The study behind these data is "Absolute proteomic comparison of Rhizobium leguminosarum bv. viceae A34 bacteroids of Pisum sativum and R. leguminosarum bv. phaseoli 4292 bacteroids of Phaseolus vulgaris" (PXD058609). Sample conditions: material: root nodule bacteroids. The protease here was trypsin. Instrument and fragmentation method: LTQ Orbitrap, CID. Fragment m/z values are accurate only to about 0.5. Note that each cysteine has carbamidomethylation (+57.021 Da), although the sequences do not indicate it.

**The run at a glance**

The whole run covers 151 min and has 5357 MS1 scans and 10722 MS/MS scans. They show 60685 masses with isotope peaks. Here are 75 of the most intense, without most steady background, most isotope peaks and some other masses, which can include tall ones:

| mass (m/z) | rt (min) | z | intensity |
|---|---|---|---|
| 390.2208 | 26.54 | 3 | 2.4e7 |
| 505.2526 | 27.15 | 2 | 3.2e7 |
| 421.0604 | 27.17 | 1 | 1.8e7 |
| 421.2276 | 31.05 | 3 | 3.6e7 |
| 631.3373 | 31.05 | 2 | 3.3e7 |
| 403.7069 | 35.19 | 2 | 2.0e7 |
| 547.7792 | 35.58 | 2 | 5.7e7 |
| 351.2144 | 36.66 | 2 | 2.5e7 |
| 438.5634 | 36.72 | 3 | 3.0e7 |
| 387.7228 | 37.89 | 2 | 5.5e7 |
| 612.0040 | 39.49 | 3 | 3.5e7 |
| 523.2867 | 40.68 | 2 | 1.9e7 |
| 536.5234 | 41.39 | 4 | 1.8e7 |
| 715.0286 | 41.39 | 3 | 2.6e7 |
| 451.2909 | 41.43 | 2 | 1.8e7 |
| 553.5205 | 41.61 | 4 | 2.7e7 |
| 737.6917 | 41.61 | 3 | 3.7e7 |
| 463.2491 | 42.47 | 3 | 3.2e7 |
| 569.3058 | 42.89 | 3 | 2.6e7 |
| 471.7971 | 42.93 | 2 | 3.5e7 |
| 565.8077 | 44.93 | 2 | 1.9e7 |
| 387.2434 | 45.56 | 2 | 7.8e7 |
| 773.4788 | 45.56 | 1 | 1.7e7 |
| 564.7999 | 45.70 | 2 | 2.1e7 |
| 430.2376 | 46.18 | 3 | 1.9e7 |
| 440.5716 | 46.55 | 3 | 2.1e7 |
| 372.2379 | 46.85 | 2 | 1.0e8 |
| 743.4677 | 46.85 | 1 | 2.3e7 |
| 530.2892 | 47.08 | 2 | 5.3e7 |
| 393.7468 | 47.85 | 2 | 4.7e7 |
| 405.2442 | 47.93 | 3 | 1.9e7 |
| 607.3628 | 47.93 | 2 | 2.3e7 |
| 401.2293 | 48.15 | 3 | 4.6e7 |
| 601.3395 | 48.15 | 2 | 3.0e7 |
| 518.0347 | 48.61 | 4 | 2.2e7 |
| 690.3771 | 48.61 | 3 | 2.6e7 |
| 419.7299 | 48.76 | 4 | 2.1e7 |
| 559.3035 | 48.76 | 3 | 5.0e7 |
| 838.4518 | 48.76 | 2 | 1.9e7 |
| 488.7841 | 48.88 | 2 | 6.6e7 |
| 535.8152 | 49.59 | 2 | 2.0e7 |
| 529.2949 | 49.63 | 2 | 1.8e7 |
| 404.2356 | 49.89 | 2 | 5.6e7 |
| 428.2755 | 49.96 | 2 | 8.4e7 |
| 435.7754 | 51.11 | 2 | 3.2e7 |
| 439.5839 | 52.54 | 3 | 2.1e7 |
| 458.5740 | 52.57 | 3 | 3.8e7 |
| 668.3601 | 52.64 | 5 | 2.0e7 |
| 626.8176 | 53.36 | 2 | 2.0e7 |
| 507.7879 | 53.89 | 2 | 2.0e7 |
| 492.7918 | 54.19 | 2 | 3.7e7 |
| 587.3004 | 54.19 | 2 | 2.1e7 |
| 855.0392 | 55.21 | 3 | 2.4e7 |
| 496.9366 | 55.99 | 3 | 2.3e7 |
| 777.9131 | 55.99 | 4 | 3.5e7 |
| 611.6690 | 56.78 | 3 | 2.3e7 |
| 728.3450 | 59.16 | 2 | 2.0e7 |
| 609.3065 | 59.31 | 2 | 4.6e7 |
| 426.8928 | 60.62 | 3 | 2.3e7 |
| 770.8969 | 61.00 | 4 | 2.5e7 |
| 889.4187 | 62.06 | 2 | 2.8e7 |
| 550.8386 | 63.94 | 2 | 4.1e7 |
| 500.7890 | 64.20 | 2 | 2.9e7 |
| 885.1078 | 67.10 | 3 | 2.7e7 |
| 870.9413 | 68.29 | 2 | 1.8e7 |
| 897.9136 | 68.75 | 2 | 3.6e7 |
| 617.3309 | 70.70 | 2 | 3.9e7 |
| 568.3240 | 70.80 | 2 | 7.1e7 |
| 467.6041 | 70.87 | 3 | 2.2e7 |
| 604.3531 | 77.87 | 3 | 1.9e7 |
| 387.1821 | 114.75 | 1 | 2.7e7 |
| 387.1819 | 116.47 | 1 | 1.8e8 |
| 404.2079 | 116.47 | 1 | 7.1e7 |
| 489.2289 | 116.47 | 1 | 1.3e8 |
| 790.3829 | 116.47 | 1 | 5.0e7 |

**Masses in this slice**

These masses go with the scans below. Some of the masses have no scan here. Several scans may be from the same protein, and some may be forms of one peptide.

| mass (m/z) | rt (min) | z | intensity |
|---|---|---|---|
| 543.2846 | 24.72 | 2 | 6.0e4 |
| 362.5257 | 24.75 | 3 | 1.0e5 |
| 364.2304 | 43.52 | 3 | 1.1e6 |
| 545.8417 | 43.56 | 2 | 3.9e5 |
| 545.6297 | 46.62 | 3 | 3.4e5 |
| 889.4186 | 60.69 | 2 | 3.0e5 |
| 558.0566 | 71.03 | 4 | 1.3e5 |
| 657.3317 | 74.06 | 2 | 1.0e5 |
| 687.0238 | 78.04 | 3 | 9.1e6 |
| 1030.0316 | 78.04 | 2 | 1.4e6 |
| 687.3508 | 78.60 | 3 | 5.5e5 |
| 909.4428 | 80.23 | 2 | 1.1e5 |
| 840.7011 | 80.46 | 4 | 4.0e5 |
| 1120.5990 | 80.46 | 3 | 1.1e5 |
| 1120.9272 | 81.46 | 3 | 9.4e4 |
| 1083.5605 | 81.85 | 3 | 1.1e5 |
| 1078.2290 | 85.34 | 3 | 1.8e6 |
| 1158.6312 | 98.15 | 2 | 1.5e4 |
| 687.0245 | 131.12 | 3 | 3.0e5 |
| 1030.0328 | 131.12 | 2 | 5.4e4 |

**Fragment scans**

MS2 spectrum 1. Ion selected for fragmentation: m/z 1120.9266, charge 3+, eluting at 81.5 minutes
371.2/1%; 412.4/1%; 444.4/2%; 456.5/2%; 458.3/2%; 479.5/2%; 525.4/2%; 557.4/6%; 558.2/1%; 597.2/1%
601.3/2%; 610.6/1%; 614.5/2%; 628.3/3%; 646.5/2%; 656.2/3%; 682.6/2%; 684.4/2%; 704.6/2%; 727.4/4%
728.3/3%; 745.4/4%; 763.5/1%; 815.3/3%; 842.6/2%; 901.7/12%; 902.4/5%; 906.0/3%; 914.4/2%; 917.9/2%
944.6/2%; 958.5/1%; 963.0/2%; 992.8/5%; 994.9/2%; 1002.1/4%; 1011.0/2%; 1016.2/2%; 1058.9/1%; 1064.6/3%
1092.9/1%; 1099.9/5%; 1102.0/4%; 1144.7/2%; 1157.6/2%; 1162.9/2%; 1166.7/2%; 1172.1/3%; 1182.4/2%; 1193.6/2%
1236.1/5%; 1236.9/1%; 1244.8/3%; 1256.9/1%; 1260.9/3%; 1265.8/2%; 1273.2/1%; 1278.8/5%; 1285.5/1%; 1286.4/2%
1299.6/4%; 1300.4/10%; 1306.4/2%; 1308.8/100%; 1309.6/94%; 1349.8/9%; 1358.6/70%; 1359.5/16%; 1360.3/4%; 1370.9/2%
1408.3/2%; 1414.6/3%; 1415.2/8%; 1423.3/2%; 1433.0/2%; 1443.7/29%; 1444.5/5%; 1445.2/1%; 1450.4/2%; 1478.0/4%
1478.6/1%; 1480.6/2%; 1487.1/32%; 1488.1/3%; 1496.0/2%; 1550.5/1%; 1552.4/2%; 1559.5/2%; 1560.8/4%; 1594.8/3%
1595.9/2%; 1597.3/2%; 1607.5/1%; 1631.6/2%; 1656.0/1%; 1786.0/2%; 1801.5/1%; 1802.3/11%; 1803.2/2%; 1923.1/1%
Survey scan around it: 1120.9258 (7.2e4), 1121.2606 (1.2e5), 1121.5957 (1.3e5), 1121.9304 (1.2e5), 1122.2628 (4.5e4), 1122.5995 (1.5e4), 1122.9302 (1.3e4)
Interpretation: VASMSGIVPSTETIAN[Deamidated]GTYPVSRPLFFYVKK
Certainty: favoured
From: Phosphonate ABC transporter substrate-binding protein (GUK36_26135, A0A444HUQ4), if the peptide is right
Peak labels: {"y15++": 901.7, "y23++": 1308.8, "y24++ +V": 1358.6, "y24+++": 906.0, "y25++ +I": 1415.2, "y26++ +G": 1443.7, "y27++ +S": 1487.1, "y28++ +M": 1552.4, "y30++ +AS": 1631.6, "b8": 745.4, "b25++": 1265.8, "y23-NH3++": 1300.4, "y27-H2O++": 1478.0, "b5-H2O": 458.3, "b7-H2O": 628.3, "b8-H2O": 727.4}

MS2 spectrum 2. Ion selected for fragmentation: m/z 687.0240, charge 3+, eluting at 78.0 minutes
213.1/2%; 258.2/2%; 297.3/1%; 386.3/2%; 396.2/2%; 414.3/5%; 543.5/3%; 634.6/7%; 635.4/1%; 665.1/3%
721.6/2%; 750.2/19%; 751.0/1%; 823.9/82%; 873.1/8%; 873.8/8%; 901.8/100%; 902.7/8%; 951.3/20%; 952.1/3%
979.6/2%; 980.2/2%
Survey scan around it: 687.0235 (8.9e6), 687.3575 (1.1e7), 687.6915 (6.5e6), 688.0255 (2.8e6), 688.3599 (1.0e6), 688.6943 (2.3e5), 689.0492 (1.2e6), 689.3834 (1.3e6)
Interpretation: TGVGVFGLSFYENNADKLK
Certainty: probable
From: Phosphonate ABC transporter substrate-binding protein (GUK36_26135, A0A444HUQ4)
Peak labels: {"y11++": 665.1, "y12++ +L": 721.6, "y13++ +G": 750.2, "y14++ +F": 823.9, "y15++ +V": 873.1, "y16++ +G": 901.8, "y17++ +V": 951.3, "y17+++": 634.6, "y18++ +G": 979.6, "b3 +TGV": 258.2, "b5 +GV": 414.3, "b5-H2O": 396.2, "a5": 386.3}

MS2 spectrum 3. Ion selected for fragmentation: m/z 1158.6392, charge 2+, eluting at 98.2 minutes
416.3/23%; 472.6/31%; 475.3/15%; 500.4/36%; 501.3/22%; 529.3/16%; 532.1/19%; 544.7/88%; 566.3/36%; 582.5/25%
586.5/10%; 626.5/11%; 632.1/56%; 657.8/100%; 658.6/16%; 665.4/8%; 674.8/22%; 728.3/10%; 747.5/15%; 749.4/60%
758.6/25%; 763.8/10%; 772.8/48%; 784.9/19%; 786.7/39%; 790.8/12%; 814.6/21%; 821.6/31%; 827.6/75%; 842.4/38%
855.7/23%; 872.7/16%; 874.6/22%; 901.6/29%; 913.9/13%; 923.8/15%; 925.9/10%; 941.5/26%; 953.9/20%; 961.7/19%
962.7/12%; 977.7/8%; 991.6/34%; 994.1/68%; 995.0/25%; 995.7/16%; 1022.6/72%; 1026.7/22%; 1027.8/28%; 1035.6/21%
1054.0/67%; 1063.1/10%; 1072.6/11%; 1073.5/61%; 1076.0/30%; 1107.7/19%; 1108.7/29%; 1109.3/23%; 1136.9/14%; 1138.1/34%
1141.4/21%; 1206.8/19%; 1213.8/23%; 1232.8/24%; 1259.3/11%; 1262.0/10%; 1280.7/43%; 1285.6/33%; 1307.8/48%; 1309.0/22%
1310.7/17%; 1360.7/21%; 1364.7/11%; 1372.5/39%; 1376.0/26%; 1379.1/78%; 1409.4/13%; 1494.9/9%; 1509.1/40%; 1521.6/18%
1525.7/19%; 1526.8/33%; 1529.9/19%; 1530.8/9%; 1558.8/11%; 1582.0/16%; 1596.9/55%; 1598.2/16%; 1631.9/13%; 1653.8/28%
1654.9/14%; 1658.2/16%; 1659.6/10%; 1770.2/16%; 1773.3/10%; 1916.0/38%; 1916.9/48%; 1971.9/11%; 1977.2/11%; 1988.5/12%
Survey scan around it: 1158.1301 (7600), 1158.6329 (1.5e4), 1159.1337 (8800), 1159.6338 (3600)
Interpretation: unknown

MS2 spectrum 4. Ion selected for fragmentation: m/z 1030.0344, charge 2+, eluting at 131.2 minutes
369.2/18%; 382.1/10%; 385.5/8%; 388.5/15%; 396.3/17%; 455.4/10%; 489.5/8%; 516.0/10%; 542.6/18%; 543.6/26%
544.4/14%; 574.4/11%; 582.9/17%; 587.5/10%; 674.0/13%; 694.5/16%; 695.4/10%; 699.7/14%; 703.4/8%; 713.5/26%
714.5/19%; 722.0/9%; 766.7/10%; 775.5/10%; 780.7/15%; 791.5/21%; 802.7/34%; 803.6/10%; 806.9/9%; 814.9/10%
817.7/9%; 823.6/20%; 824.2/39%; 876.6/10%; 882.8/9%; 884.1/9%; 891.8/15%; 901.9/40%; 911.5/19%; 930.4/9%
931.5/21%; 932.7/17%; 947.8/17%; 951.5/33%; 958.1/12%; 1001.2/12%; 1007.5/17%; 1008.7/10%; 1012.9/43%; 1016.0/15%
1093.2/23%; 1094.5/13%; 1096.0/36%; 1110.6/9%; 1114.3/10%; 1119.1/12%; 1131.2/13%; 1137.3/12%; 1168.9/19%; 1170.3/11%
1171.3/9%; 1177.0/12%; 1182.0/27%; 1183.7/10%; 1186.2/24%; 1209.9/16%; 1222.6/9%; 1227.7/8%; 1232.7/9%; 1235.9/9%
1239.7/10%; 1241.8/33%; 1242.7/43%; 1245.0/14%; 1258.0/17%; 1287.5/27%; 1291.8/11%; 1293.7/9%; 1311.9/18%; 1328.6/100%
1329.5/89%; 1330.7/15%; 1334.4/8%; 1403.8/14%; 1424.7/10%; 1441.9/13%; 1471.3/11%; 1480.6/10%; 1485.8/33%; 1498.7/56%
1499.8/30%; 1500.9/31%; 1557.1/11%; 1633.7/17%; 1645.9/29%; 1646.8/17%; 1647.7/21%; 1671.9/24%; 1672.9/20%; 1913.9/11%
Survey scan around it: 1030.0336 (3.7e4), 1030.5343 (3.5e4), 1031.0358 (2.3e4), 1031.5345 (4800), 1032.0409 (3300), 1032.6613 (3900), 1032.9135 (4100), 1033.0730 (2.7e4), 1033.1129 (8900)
The same neutral mass as scan 2, in a different charge state, but 53 min later. Shared peaks include that scan's y14++, y16++ and y17++.
Interpretation: TGVGVFGLSFYENNADKLK
Certainty: secure
From: Phosphonate ABC transporter substrate-binding protein (GUK36_26135, A0A444HUQ4)
Peak labels: {"y3 +KLK": 388.5, "y5 +AD": 574.4, "y7 +NN": 802.7, "y8 +E": 931.5, "y9 +Y": 1094.5, "y10 +F": 1241.8, "y11 +S": 1328.6, "y12 +L": 1441.9, "y13 +G": 1498.7, "y14 +F": 1645.9, "y14++": 823.6, "y16++ +GV": 901.9, "y17++ +V": 951.5, "b14": 1485.8, "b16 +AD": 1671.9, "b5-H2O": 396.3, "b8-H2O": 713.5, "b11-H2O": 1110.6, "b12-H2O": 1239.7, "a8": 703.4, "y7 M+1": 803.6, "y11 M+1": 1329.5, "y13 M+1": 1499.8, "y14 M+1": 1646.8, "b16 M+1": 1672.9}

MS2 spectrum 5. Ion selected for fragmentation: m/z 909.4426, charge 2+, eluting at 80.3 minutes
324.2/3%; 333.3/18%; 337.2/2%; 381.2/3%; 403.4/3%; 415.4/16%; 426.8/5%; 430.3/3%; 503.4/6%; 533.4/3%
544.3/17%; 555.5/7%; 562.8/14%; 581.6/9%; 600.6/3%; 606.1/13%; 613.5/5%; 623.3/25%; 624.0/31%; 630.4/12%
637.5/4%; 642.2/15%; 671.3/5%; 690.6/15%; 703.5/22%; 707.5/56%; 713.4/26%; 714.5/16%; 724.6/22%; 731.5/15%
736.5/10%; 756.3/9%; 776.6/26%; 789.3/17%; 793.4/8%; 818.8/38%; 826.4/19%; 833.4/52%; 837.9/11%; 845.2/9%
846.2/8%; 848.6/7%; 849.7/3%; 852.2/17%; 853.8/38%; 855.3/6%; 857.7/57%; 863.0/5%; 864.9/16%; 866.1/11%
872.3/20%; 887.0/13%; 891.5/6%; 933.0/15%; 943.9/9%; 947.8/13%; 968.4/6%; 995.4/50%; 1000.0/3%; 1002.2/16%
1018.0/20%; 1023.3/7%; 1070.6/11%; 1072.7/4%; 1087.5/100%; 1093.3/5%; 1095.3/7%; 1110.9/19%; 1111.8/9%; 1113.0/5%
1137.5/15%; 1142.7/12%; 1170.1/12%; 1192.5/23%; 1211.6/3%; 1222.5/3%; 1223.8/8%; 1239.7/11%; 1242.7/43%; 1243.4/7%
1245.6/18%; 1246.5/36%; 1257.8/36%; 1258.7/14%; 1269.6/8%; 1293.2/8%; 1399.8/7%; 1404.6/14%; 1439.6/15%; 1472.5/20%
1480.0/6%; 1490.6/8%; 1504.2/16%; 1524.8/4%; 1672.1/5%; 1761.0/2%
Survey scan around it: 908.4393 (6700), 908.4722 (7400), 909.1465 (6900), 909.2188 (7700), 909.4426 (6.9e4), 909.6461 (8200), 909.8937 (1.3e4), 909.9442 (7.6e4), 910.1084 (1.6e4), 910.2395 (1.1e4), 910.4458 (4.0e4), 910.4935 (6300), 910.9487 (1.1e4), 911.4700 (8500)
Relative to scan 4, the neutral mass is about 241.18 Da lighter. Shared peaks include scan 4's b16. Moved by the same mass: scan 4's y5 to 333.3 (y3 here), y8 to 690.6 (y6 here), y9 to 853.8 (y7 here), y11 to 1087.5 (y9 here), y13 to 1257.8 (y11 here).
Interpretation: TGVGVFGLSFYENNADK
Certainty: secure
From: Phosphonate ABC transporter substrate-binding protein (GUK36_26135, A0A444HUQ4)
Peak labels: {"y3 +ADK": 333.3, "y6 +ENN": 690.6, "y7 +Y": 853.8, "y9 +SF": 1087.5, "y11 +GL": 1257.8, "y12 +F": 1404.6, "b8": 731.5, "b9 +S": 818.8, "b16": 1672.1, "y4-NH3": 430.3, "y9-NH3": 1070.6, "b7-H2O": 600.6, "a6": 533.4, "b12-H2O or y11-H2O": 1239.7, "y11 M+1": 1258.7}

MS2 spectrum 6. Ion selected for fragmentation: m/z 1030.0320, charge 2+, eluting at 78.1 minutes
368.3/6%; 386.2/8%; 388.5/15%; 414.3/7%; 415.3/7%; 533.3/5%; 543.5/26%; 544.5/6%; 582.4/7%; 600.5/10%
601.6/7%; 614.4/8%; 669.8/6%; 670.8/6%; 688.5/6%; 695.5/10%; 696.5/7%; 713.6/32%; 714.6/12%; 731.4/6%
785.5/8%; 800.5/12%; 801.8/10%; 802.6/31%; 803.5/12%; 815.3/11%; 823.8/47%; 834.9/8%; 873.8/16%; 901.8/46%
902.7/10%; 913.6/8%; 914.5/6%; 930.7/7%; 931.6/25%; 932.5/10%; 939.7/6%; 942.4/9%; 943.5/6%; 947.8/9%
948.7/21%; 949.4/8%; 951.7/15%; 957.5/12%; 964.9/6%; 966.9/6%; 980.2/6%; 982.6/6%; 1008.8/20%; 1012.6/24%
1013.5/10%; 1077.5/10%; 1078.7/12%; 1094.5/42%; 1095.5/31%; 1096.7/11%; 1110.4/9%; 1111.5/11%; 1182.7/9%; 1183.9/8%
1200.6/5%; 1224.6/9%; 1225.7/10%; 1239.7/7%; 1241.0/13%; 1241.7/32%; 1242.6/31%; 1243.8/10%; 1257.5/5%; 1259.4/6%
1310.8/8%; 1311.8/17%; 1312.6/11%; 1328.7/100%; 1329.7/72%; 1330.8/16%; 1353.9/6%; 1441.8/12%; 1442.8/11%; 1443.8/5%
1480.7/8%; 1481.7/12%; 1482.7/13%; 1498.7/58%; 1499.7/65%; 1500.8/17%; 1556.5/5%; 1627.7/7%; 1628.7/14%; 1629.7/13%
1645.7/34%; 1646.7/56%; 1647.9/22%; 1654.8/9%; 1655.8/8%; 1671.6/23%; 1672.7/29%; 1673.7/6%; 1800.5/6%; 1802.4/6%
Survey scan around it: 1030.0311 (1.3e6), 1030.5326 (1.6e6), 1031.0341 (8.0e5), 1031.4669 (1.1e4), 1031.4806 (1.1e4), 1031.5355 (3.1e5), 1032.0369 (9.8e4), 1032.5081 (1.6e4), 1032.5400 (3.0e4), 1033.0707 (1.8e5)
The same neutral mass as scan 2, in a different charge state and at about the same time. Recurring here: scan 2's b5, y14++ and y16++.
Interpretation: TGVGVFGLSFYENNADKLK
Certainty: secure
From: Phosphonate ABC transporter substrate-binding protein (GUK36_26135, A0A444HUQ4)
Peak labels: {"y3 +KLK": 388.5, "y6 +NAD": 688.5, "y7 +N": 802.6, "y8 +E": 931.6, "y9 +Y": 1094.5, "y10 +F": 1241.7, "y11 +S": 1328.7, "y12 +L": 1441.8, "y13 +G": 1498.7, "y14 +F": 1645.7, "y14++": 823.8, "y16++ +GV": 901.8, "b5": 414.3, "b8 +FGL": 731.4, "b12": 1257.5, "b16": 1671.6, "y7-NH3": 785.5, "y8-H2O": 913.6, "y9-NH3": 1077.5, "y10-NH3": 1224.6, "y11-H2O": 1310.8, "y13-H2O": 1480.7, "y13-NH3": 1481.7, "y14-H2O": 1627.7, "y14-NH3": 1628.7, "b7-H2O": 600.5, "b8-H2O": 713.6, "b9-H2O": 800.5, "b11-H2O": 1110.4, "b12-H2O": 1239.7, "b16-NH3": 1654.8, "a5": 386.2, "a6": 533.3, "b8-H2O M+1": 714.6, "y7 M+1": 803.5, "y8 M+1": 932.5, "y9 M+1": 1095.5, "y10 M+1": 1242.6, "y11 M+1": 1329.7, "y12 M+1": 1442.8, "y13-NH3 M+1": 1482.7, "y13 M+1": 1499.7, "y14-NH3 M+1": 1629.7, "b16-NH3 M+1": 1655.8}

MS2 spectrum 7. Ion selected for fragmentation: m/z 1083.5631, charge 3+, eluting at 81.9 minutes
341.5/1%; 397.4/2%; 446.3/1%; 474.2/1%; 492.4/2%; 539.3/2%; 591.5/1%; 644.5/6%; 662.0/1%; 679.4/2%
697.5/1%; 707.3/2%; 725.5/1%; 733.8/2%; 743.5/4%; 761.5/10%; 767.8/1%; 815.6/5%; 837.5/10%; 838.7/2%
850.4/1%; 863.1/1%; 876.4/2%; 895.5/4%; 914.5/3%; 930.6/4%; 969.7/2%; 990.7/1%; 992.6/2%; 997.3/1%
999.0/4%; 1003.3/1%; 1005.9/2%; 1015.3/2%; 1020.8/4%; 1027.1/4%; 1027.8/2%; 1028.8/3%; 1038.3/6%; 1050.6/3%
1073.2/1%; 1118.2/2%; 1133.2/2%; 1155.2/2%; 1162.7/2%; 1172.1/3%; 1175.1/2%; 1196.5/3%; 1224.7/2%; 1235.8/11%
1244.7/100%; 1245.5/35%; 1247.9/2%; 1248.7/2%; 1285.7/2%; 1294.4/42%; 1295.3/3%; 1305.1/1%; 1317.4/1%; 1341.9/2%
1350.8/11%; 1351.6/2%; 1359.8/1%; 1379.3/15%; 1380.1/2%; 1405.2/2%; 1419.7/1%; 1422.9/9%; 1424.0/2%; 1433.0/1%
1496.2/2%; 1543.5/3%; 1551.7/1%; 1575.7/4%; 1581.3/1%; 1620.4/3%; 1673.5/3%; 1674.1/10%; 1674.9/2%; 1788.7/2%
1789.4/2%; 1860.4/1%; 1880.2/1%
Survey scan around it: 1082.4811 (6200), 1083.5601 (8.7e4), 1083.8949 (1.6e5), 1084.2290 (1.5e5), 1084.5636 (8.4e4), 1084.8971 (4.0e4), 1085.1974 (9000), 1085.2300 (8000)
Interpretation: VASM[Oxidation]SGIVPSTETIAN[Deamidated]GTYPVSRPLFFYVK
Certainty: favoured
From: Phosphonate ABC transporter substrate-binding protein (GUK36_26135, A0A444HUQ4), if the peptide is right
Peak labels: {"y14": 1674.1, "y14++": 837.5, "y16++ +AN[Deamidated]": 930.6, "y21++": 1196.5, "y22++ +P": 1244.7, "y23++ +V": 1294.4, "y24++ +I": 1350.8, "y25++ +G": 1379.3, "y26++ +S": 1422.9, "y28+++ +SM[Oxidation]": 1027.1, "y29+++ +A": 1050.6, "b8": 761.5, "b16": 1575.7, "y4-NH3": 539.3, "y22-H2O++": 1235.8, "y14 M+1": 1674.9}

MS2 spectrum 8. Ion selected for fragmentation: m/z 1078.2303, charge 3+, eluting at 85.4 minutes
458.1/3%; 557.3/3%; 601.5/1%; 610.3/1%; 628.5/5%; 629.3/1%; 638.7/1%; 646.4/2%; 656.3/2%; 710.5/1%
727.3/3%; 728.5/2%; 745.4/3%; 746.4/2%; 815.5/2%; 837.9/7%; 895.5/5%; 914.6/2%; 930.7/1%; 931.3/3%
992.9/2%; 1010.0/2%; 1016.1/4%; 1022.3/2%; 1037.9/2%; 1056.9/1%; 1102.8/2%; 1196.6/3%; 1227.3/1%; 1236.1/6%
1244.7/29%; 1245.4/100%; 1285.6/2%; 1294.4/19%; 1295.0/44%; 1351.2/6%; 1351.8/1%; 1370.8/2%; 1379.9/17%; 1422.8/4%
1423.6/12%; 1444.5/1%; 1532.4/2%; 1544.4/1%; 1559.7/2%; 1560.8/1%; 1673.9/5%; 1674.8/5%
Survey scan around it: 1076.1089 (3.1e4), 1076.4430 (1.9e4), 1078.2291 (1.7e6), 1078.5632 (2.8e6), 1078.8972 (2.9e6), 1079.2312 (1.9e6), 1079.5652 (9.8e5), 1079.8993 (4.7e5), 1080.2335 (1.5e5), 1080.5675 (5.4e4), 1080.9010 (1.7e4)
Interpretation: VASMSGIVPSTETIAN[Deamidated]GTYPVSRPLFFYVK
Certainty: favoured
From: Phosphonate ABC transporter substrate-binding protein (GUK36_26135, A0A444HUQ4), if the peptide is right
Peak labels: {"y14": 1673.9, "y18++": 1037.9, "y21++ +STE": 1196.6, "y22++ +P": 1244.7, "y23++ +V": 1294.4, "y24++ +I": 1351.2, "y26++ +SG": 1422.8, "b8": 745.4, "b16": 1559.7, "b5-H2O": 458.1, "b8-H2O": 727.3, "b8 M+1": 746.4, "b16 M+1": 1560.8, "y14 M+1": 1674.8}

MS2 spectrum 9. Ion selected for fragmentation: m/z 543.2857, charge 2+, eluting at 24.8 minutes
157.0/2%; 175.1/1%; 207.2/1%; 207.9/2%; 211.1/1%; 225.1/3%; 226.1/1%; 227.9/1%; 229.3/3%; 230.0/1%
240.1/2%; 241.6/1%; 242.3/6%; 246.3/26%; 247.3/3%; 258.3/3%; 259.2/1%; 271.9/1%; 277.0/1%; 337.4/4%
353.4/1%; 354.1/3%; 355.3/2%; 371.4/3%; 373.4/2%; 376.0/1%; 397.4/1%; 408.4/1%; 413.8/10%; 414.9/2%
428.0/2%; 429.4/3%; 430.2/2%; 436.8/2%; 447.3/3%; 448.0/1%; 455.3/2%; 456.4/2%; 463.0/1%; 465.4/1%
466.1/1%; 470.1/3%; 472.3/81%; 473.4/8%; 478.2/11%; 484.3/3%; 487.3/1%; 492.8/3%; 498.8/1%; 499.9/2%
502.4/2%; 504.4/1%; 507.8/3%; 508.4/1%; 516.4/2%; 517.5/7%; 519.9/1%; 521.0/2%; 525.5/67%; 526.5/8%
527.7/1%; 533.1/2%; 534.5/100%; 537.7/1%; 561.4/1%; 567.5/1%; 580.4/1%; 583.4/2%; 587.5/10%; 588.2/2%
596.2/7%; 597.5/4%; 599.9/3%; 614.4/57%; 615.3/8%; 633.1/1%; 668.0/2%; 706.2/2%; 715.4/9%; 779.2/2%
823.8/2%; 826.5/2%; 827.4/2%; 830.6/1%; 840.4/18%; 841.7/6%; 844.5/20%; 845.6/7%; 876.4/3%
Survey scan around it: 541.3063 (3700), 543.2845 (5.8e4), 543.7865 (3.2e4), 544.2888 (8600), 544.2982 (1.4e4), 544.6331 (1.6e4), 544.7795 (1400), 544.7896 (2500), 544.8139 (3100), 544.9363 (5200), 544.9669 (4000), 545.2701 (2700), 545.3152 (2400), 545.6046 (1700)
Interpretation: LQEKDPEAR
Certainty: probable
From: M3 family oligoendopeptidase (EHI47_29690, A0A444HP21)
Peak labels: {"y2 +AR": 246.3, "y4 +PE": 472.3, "y5 +D": 587.5, "y6 +K": 715.4, "y7 +E": 844.5, "b2 +LQ": 242.3, "b5 +EKD": 614.4, "b7 +PE": 840.4, "y4-NH3": 455.3, "y7-H2O++": 413.8, "parent-H2O++": 534.5, "y4 M+1": 473.4, "b5 M+1": 615.3, "y7 M+1": 845.6}

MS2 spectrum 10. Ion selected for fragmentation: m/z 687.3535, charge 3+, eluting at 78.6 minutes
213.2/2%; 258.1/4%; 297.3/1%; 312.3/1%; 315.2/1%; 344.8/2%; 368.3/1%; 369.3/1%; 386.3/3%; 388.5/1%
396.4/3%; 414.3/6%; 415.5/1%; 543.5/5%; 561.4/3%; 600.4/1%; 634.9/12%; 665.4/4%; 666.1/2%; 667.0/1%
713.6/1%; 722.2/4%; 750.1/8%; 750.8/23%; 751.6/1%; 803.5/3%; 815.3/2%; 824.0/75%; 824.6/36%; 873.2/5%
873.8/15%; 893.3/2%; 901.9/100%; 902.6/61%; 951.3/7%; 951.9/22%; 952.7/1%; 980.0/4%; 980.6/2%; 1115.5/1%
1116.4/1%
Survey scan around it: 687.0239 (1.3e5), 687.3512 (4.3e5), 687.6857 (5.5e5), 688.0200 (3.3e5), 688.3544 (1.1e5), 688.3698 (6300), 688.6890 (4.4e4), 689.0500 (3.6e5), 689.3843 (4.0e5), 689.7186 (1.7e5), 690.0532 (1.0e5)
Relative to scan 4, the neutral mass is about 0.98 Da heavier. Recurring here: that scan's y14++, y16++ and y17++.
Interpretation: TGVGVFGLSFYEN[Deamidated]NADKLK
Certainty: favoured
Lower-ranked matches: TGVGVFGLSFYENN[Deamidated]ADKLK (outside chance)
The fragments leave the site open.
From: Phosphonate ABC transporter substrate-binding protein (GUK36_26135, A0A444HUQ4)
Peak labels, assuming the first: {"y7": 803.5, "y11++": 665.4, "y12++ +L": 722.2, "y13++ +G": 750.8, "y14++ +F": 824.0, "y15++ +V": 873.8, "y16++ +G": 901.9, "y17++ +V": 951.9, "y17+++": 634.9, "y18++ +G": 980.0, "b3 +TGV": 258.1, "b5 +GV": 414.3, "b6 +F": 561.4, "b5-H2O": 396.4, "b6-H2O": 543.5, "a5": 386.3}

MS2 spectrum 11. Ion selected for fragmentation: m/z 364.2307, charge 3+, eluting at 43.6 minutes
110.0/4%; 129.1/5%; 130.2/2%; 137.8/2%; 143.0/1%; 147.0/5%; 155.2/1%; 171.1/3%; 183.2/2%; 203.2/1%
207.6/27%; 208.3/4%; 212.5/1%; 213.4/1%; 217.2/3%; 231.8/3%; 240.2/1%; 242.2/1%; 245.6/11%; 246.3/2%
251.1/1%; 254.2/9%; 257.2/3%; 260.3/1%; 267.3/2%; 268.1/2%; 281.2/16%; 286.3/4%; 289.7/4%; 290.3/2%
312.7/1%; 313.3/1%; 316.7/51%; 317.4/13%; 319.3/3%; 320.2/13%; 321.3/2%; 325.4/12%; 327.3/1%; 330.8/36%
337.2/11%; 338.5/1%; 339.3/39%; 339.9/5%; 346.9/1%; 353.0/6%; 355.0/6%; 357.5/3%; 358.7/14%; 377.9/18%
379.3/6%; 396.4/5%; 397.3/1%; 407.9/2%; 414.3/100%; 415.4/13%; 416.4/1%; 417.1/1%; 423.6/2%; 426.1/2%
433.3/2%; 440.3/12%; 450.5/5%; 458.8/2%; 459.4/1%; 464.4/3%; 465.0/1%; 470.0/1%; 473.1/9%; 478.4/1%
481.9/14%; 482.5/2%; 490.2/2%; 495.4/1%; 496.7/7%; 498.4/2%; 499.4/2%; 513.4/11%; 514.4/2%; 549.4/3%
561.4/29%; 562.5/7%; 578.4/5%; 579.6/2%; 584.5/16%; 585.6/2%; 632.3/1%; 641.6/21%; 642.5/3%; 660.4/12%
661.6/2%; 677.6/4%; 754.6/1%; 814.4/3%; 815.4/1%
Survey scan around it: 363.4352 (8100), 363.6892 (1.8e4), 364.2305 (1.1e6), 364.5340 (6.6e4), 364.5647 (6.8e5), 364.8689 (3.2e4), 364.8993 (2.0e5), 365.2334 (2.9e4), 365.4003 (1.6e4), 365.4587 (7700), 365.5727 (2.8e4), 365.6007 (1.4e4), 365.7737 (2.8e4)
Interpretation: KAHLGAVPGLK
Certainty: secure
From: Phosphonate ABC transporter substrate-binding protein (GUK36_26135, A0A444HUQ4)
Peak labels: {"y3 +GLK": 317.4, "y4 +P": 414.3, "y4++": 207.6, "y5 +V": 513.4, "y5++": 257.2, "y6 +A": 584.5, "y7 +G": 641.6, "y8++ +L": 377.9, "y10++ +AH": 481.9, "b3 +KAH": 337.2, "b4 +L": 450.5, "b5++ +G": 254.2, "b6 +A": 578.4, "b7 +V": 677.6, "b7++": 339.3, "b10++ +PGL": 473.1, "b3-H2O": 319.3, "b3-NH3": 320.2, "parent-H2O+++": 358.7, "H immonium": 110.0, "y4 M+1": 415.4, "y5 M+1": 514.4, "y6 M+1": 585.6, "y7 M+1": 642.5}

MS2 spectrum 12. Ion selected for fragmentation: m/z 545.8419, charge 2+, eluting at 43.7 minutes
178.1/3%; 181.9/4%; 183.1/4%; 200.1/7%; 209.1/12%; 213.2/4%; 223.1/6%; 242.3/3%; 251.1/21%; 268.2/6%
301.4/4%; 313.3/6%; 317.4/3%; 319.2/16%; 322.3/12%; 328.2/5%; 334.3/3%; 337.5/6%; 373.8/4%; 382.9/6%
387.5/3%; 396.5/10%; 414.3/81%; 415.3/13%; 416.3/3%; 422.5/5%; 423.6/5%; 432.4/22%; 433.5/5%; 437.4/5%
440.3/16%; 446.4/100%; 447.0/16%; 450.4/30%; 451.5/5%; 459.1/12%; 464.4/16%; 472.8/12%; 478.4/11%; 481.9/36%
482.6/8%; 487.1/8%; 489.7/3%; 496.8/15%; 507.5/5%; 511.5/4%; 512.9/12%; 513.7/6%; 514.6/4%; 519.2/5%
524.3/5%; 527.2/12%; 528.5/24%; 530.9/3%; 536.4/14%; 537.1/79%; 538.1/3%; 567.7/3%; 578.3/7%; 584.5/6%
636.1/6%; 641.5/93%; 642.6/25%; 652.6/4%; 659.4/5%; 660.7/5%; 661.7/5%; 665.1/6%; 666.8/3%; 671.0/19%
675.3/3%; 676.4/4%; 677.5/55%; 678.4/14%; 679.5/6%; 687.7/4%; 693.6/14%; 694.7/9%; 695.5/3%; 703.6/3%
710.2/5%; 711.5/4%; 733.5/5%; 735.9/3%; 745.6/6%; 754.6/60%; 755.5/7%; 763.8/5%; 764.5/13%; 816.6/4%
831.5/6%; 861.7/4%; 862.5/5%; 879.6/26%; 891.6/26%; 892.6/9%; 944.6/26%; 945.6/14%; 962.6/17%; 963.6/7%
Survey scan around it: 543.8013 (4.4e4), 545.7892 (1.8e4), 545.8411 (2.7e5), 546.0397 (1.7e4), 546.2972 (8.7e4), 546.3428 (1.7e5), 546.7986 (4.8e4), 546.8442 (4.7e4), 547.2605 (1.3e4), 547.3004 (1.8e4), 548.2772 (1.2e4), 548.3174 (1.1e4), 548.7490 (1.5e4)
Same neutral mass as scan 11, in a different charge state and at about the same time. The peaks in common include that scan's b4, b6, b7, y3, y4, y7 and y10++.
Interpretation: KAHLGAVPGLK
Certainty: secure
From: Phosphonate ABC transporter substrate-binding protein (GUK36_26135, A0A444HUQ4)
Peak labels: {"y3 +GLK": 317.4, "y4 +P": 414.3, "y7 +GAV": 641.5, "y8 +L": 754.6, "y9 +H": 891.6, "y9++": 446.4, "y10 +A": 962.6, "y10++": 481.9, "b2 +KA": 200.1, "b4 +HL": 450.4, "b5 +G": 507.5, "b6 +A": 578.3, "b7 +V": 677.5, "b9 +PG": 831.5, "b10 +L": 944.6, "b3-H2O": 319.2, "b7-H2O": 659.4, "parent-H2O++": 537.1, "y4 M+1": 415.3, "b4 M+1": 451.5, "y7 M+1": 642.6, "b7 M+1": 678.4, "y8 M+1": 755.5, "y9 M+1": 892.6, "y10 M+1": 963.6}

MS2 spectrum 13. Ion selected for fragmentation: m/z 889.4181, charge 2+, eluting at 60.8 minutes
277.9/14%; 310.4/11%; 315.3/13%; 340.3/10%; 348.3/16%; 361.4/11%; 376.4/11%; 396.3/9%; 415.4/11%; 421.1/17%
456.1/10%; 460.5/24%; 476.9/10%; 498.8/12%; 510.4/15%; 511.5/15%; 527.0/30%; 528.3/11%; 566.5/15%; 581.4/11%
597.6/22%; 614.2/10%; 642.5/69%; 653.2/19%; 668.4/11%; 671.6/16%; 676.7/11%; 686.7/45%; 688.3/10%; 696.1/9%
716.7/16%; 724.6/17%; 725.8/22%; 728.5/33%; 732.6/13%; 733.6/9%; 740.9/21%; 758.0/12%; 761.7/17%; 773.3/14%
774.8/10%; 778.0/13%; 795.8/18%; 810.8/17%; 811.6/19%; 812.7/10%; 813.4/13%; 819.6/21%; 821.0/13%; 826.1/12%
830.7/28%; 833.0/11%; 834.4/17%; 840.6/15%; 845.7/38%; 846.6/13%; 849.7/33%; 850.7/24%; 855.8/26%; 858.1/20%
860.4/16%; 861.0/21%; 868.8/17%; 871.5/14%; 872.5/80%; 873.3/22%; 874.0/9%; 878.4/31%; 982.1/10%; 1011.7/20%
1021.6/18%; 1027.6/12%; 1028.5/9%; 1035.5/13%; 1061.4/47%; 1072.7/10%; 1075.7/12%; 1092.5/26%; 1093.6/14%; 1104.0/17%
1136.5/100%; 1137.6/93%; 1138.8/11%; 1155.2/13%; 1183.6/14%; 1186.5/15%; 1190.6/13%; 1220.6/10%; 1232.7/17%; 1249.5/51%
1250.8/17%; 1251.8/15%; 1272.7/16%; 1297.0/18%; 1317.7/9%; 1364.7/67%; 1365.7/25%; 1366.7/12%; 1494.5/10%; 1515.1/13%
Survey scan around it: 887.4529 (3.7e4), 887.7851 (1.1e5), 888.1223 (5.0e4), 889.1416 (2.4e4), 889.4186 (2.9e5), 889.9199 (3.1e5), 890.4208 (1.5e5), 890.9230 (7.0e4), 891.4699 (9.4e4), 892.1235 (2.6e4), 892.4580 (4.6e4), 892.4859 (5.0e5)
Interpretation: DGAAVDIDGDYPETLAR
Certainty: secure
From: Phosphonate ABC transporter substrate-binding protein (GUK36_26135, A0A444HUQ4)
Peak labels: {"y4": 460.5, "y6 +PE": 686.7, "y7 +Y": 849.7, "y9 +GD": 1021.6, "y10 +D": 1136.5, "y11 +I": 1249.5, "y12 +D": 1364.7, "y13++ +V": 732.6, "b4": 315.3, "b7 +VDI": 642.5, "b11": 1092.5, "b5-H2O": 396.3, "y9++ or b6-H2O": 511.5, "b11 M+1": 1093.6, "y12 M+1": 1365.7}

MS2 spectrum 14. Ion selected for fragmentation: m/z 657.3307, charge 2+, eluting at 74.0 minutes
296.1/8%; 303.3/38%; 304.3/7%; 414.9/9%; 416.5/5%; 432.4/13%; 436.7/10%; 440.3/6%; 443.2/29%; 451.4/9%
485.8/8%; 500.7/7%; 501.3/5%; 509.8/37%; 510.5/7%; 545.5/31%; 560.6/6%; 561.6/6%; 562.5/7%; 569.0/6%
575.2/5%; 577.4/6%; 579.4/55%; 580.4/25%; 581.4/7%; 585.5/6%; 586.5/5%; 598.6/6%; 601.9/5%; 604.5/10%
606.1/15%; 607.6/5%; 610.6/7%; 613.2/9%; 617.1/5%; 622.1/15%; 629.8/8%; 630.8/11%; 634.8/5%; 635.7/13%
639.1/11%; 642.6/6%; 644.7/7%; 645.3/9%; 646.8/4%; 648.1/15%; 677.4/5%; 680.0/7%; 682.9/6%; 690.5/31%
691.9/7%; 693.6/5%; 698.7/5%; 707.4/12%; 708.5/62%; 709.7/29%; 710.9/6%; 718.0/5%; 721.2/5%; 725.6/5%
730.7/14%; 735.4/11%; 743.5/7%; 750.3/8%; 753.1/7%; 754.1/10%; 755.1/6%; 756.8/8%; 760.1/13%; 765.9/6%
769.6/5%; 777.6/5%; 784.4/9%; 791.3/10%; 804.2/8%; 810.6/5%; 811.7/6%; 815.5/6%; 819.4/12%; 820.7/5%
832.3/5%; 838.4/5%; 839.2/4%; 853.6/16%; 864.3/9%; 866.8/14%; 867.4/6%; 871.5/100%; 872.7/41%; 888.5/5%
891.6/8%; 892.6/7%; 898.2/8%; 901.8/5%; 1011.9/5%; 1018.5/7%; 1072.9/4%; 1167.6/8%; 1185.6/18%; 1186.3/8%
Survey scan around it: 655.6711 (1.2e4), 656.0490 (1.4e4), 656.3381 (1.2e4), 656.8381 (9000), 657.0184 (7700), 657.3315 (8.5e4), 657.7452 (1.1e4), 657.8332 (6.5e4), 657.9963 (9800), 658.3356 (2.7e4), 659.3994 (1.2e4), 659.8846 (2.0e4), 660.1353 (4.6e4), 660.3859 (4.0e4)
Interpretation: [Gln->pyro-Glu]-QIAFYEFERK
Certainty: secure
From: M3 family oligoendopeptidase (EHI47_29690, A0A444HP21)
Peak labels: {"y2 +RK": 303.3, "y3 +E": 432.4, "y4 +F": 579.4, "y5 +E": 708.5, "y6 +Y": 871.5, "y7 +F": 1018.5, "y7++": 509.8, "y8++ +A": 545.5, "b3 +[Gln->pyro-Glu]-QIA": 296.1, "b4 +F": 443.2, "b6 +YE": 735.4, "b9 +FER": 1167.6, "a6": 707.4, "y4 M+1": 580.4, "y5 M+1": 709.7, "y6 M+1": 872.7}

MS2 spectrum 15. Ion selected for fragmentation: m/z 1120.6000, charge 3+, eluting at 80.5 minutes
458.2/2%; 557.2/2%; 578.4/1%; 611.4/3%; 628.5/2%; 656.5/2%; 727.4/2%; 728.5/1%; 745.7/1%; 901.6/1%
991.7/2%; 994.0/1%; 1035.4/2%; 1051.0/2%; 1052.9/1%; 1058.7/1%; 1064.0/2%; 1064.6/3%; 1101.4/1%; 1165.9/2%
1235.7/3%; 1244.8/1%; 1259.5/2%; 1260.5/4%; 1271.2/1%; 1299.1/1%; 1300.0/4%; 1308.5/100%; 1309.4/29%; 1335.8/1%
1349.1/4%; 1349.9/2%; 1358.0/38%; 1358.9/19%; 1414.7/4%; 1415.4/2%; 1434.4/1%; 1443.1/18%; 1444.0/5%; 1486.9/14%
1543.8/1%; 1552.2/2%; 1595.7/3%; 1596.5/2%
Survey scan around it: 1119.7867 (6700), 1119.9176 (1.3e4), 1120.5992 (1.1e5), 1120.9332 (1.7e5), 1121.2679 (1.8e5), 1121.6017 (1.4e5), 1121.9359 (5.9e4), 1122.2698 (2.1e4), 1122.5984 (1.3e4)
Interpretation: VASMSGIVPSTETIANGTYPVSRPLFFYVKK
Certainty: probable
From: Phosphonate ABC transporter substrate-binding protein (GUK36_26135, A0A444HUQ4)
Peak labels: {"y23++": 1308.5, "y24++ +V": 1358.0, "y25++ +I": 1414.7, "y26++ +G": 1443.1, "y28++ +MS": 1552.2, "y29++ +S": 1595.7, "b13": 1260.5, "b8-H2O": 727.4, "b8-H2O M+1": 728.5}

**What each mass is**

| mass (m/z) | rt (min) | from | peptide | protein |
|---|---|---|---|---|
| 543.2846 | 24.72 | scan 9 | LQEKDPEAR | M3 family oligoendopeptidase (A0A444HP21) |
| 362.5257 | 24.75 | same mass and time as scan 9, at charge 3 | LQEKDPEAR | M3 family oligoendopeptidase (A0A444HP21) |
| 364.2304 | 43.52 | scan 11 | KAHLGAVPGLK | Phosphonate ABC transporter substrate-binding protein (A0A444HUQ4) |
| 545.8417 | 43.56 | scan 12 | KAHLGAVPGLK | Phosphonate ABC transporter substrate-binding protein (A0A444HUQ4) |
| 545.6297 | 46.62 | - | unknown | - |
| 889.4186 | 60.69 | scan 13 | DGAAVDIDGDYPETLAR | Phosphonate ABC transporter substrate-binding protein (A0A444HUQ4) |
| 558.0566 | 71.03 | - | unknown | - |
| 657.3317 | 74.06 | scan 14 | [Gln->pyro-Glu]-QIAFYEFERK | M3 family oligoendopeptidase (A0A444HP21) |
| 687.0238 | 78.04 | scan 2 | TGVGVFGLSFYENNADKLK | Phosphonate ABC transporter substrate-binding protein (A0A444HUQ4) |
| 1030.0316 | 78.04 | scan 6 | TGVGVFGLSFYENNADKLK | Phosphonate ABC transporter substrate-binding protein (A0A444HUQ4) |
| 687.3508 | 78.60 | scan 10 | TGVGVFGLSFYEN[Deamidated]NADKLK (site uncertain) | Phosphonate ABC transporter substrate-binding protein (A0A444HUQ4) |
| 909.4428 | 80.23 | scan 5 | TGVGVFGLSFYENNADK | Phosphonate ABC transporter substrate-binding protein (A0A444HUQ4) |
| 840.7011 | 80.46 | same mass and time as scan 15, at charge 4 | VASMSGIVPSTETIANGTYPVSRPLFFYVKK | Phosphonate ABC transporter substrate-binding protein (A0A444HUQ4) |
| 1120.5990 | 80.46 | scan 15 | VASMSGIVPSTETIANGTYPVSRPLFFYVKK | Phosphonate ABC transporter substrate-binding protein (A0A444HUQ4) |
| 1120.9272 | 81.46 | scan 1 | VASMSGIVPSTETIAN[Deamidated]GTYPVSRPLFFYVKK (uncertain) | Phosphonate ABC transporter substrate-binding protein (A0A444HUQ4), if the peptide is right |
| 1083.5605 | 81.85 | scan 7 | VASM[Oxidation]SGIVPSTETIAN[Deamidated]GTYPVSRPLFFYVK (uncertain) | Phosphonate ABC transporter substrate-binding protein (A0A444HUQ4), if the peptide is right |
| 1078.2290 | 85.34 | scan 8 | VASMSGIVPSTETIAN[Deamidated]GTYPVSRPLFFYVK (uncertain) | Phosphonate ABC transporter substrate-binding protein (A0A444HUQ4), if the peptide is right |
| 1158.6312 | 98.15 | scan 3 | unknown | - |
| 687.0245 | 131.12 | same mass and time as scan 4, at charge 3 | TGVGVFGLSFYENNADKLK | Phosphonate ABC transporter substrate-binding protein (A0A444HUQ4) |
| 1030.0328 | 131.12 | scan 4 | TGVGVFGLSFYENNADKLK | Phosphonate ABC transporter substrate-binding protein (A0A444HUQ4) |

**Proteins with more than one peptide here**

- Scans 2, 4, 5, 6, 10, 11, 12, 13 and 15: 5 peptides of Phosphonate ABC transporter substrate-binding protein (GUK36_26135, A0A444HUQ4). These scans cover residues 219-235 and 241-300 of its 344 residues. Scans 1, 7 and 8 may belong here too.
- Scans 9 and 14: 2 peptides of M3 family oligoendopeptidase (EHI47_29690, A0A444HP21). These scans cover residues 222-230 and 477-486 of its 618 residues.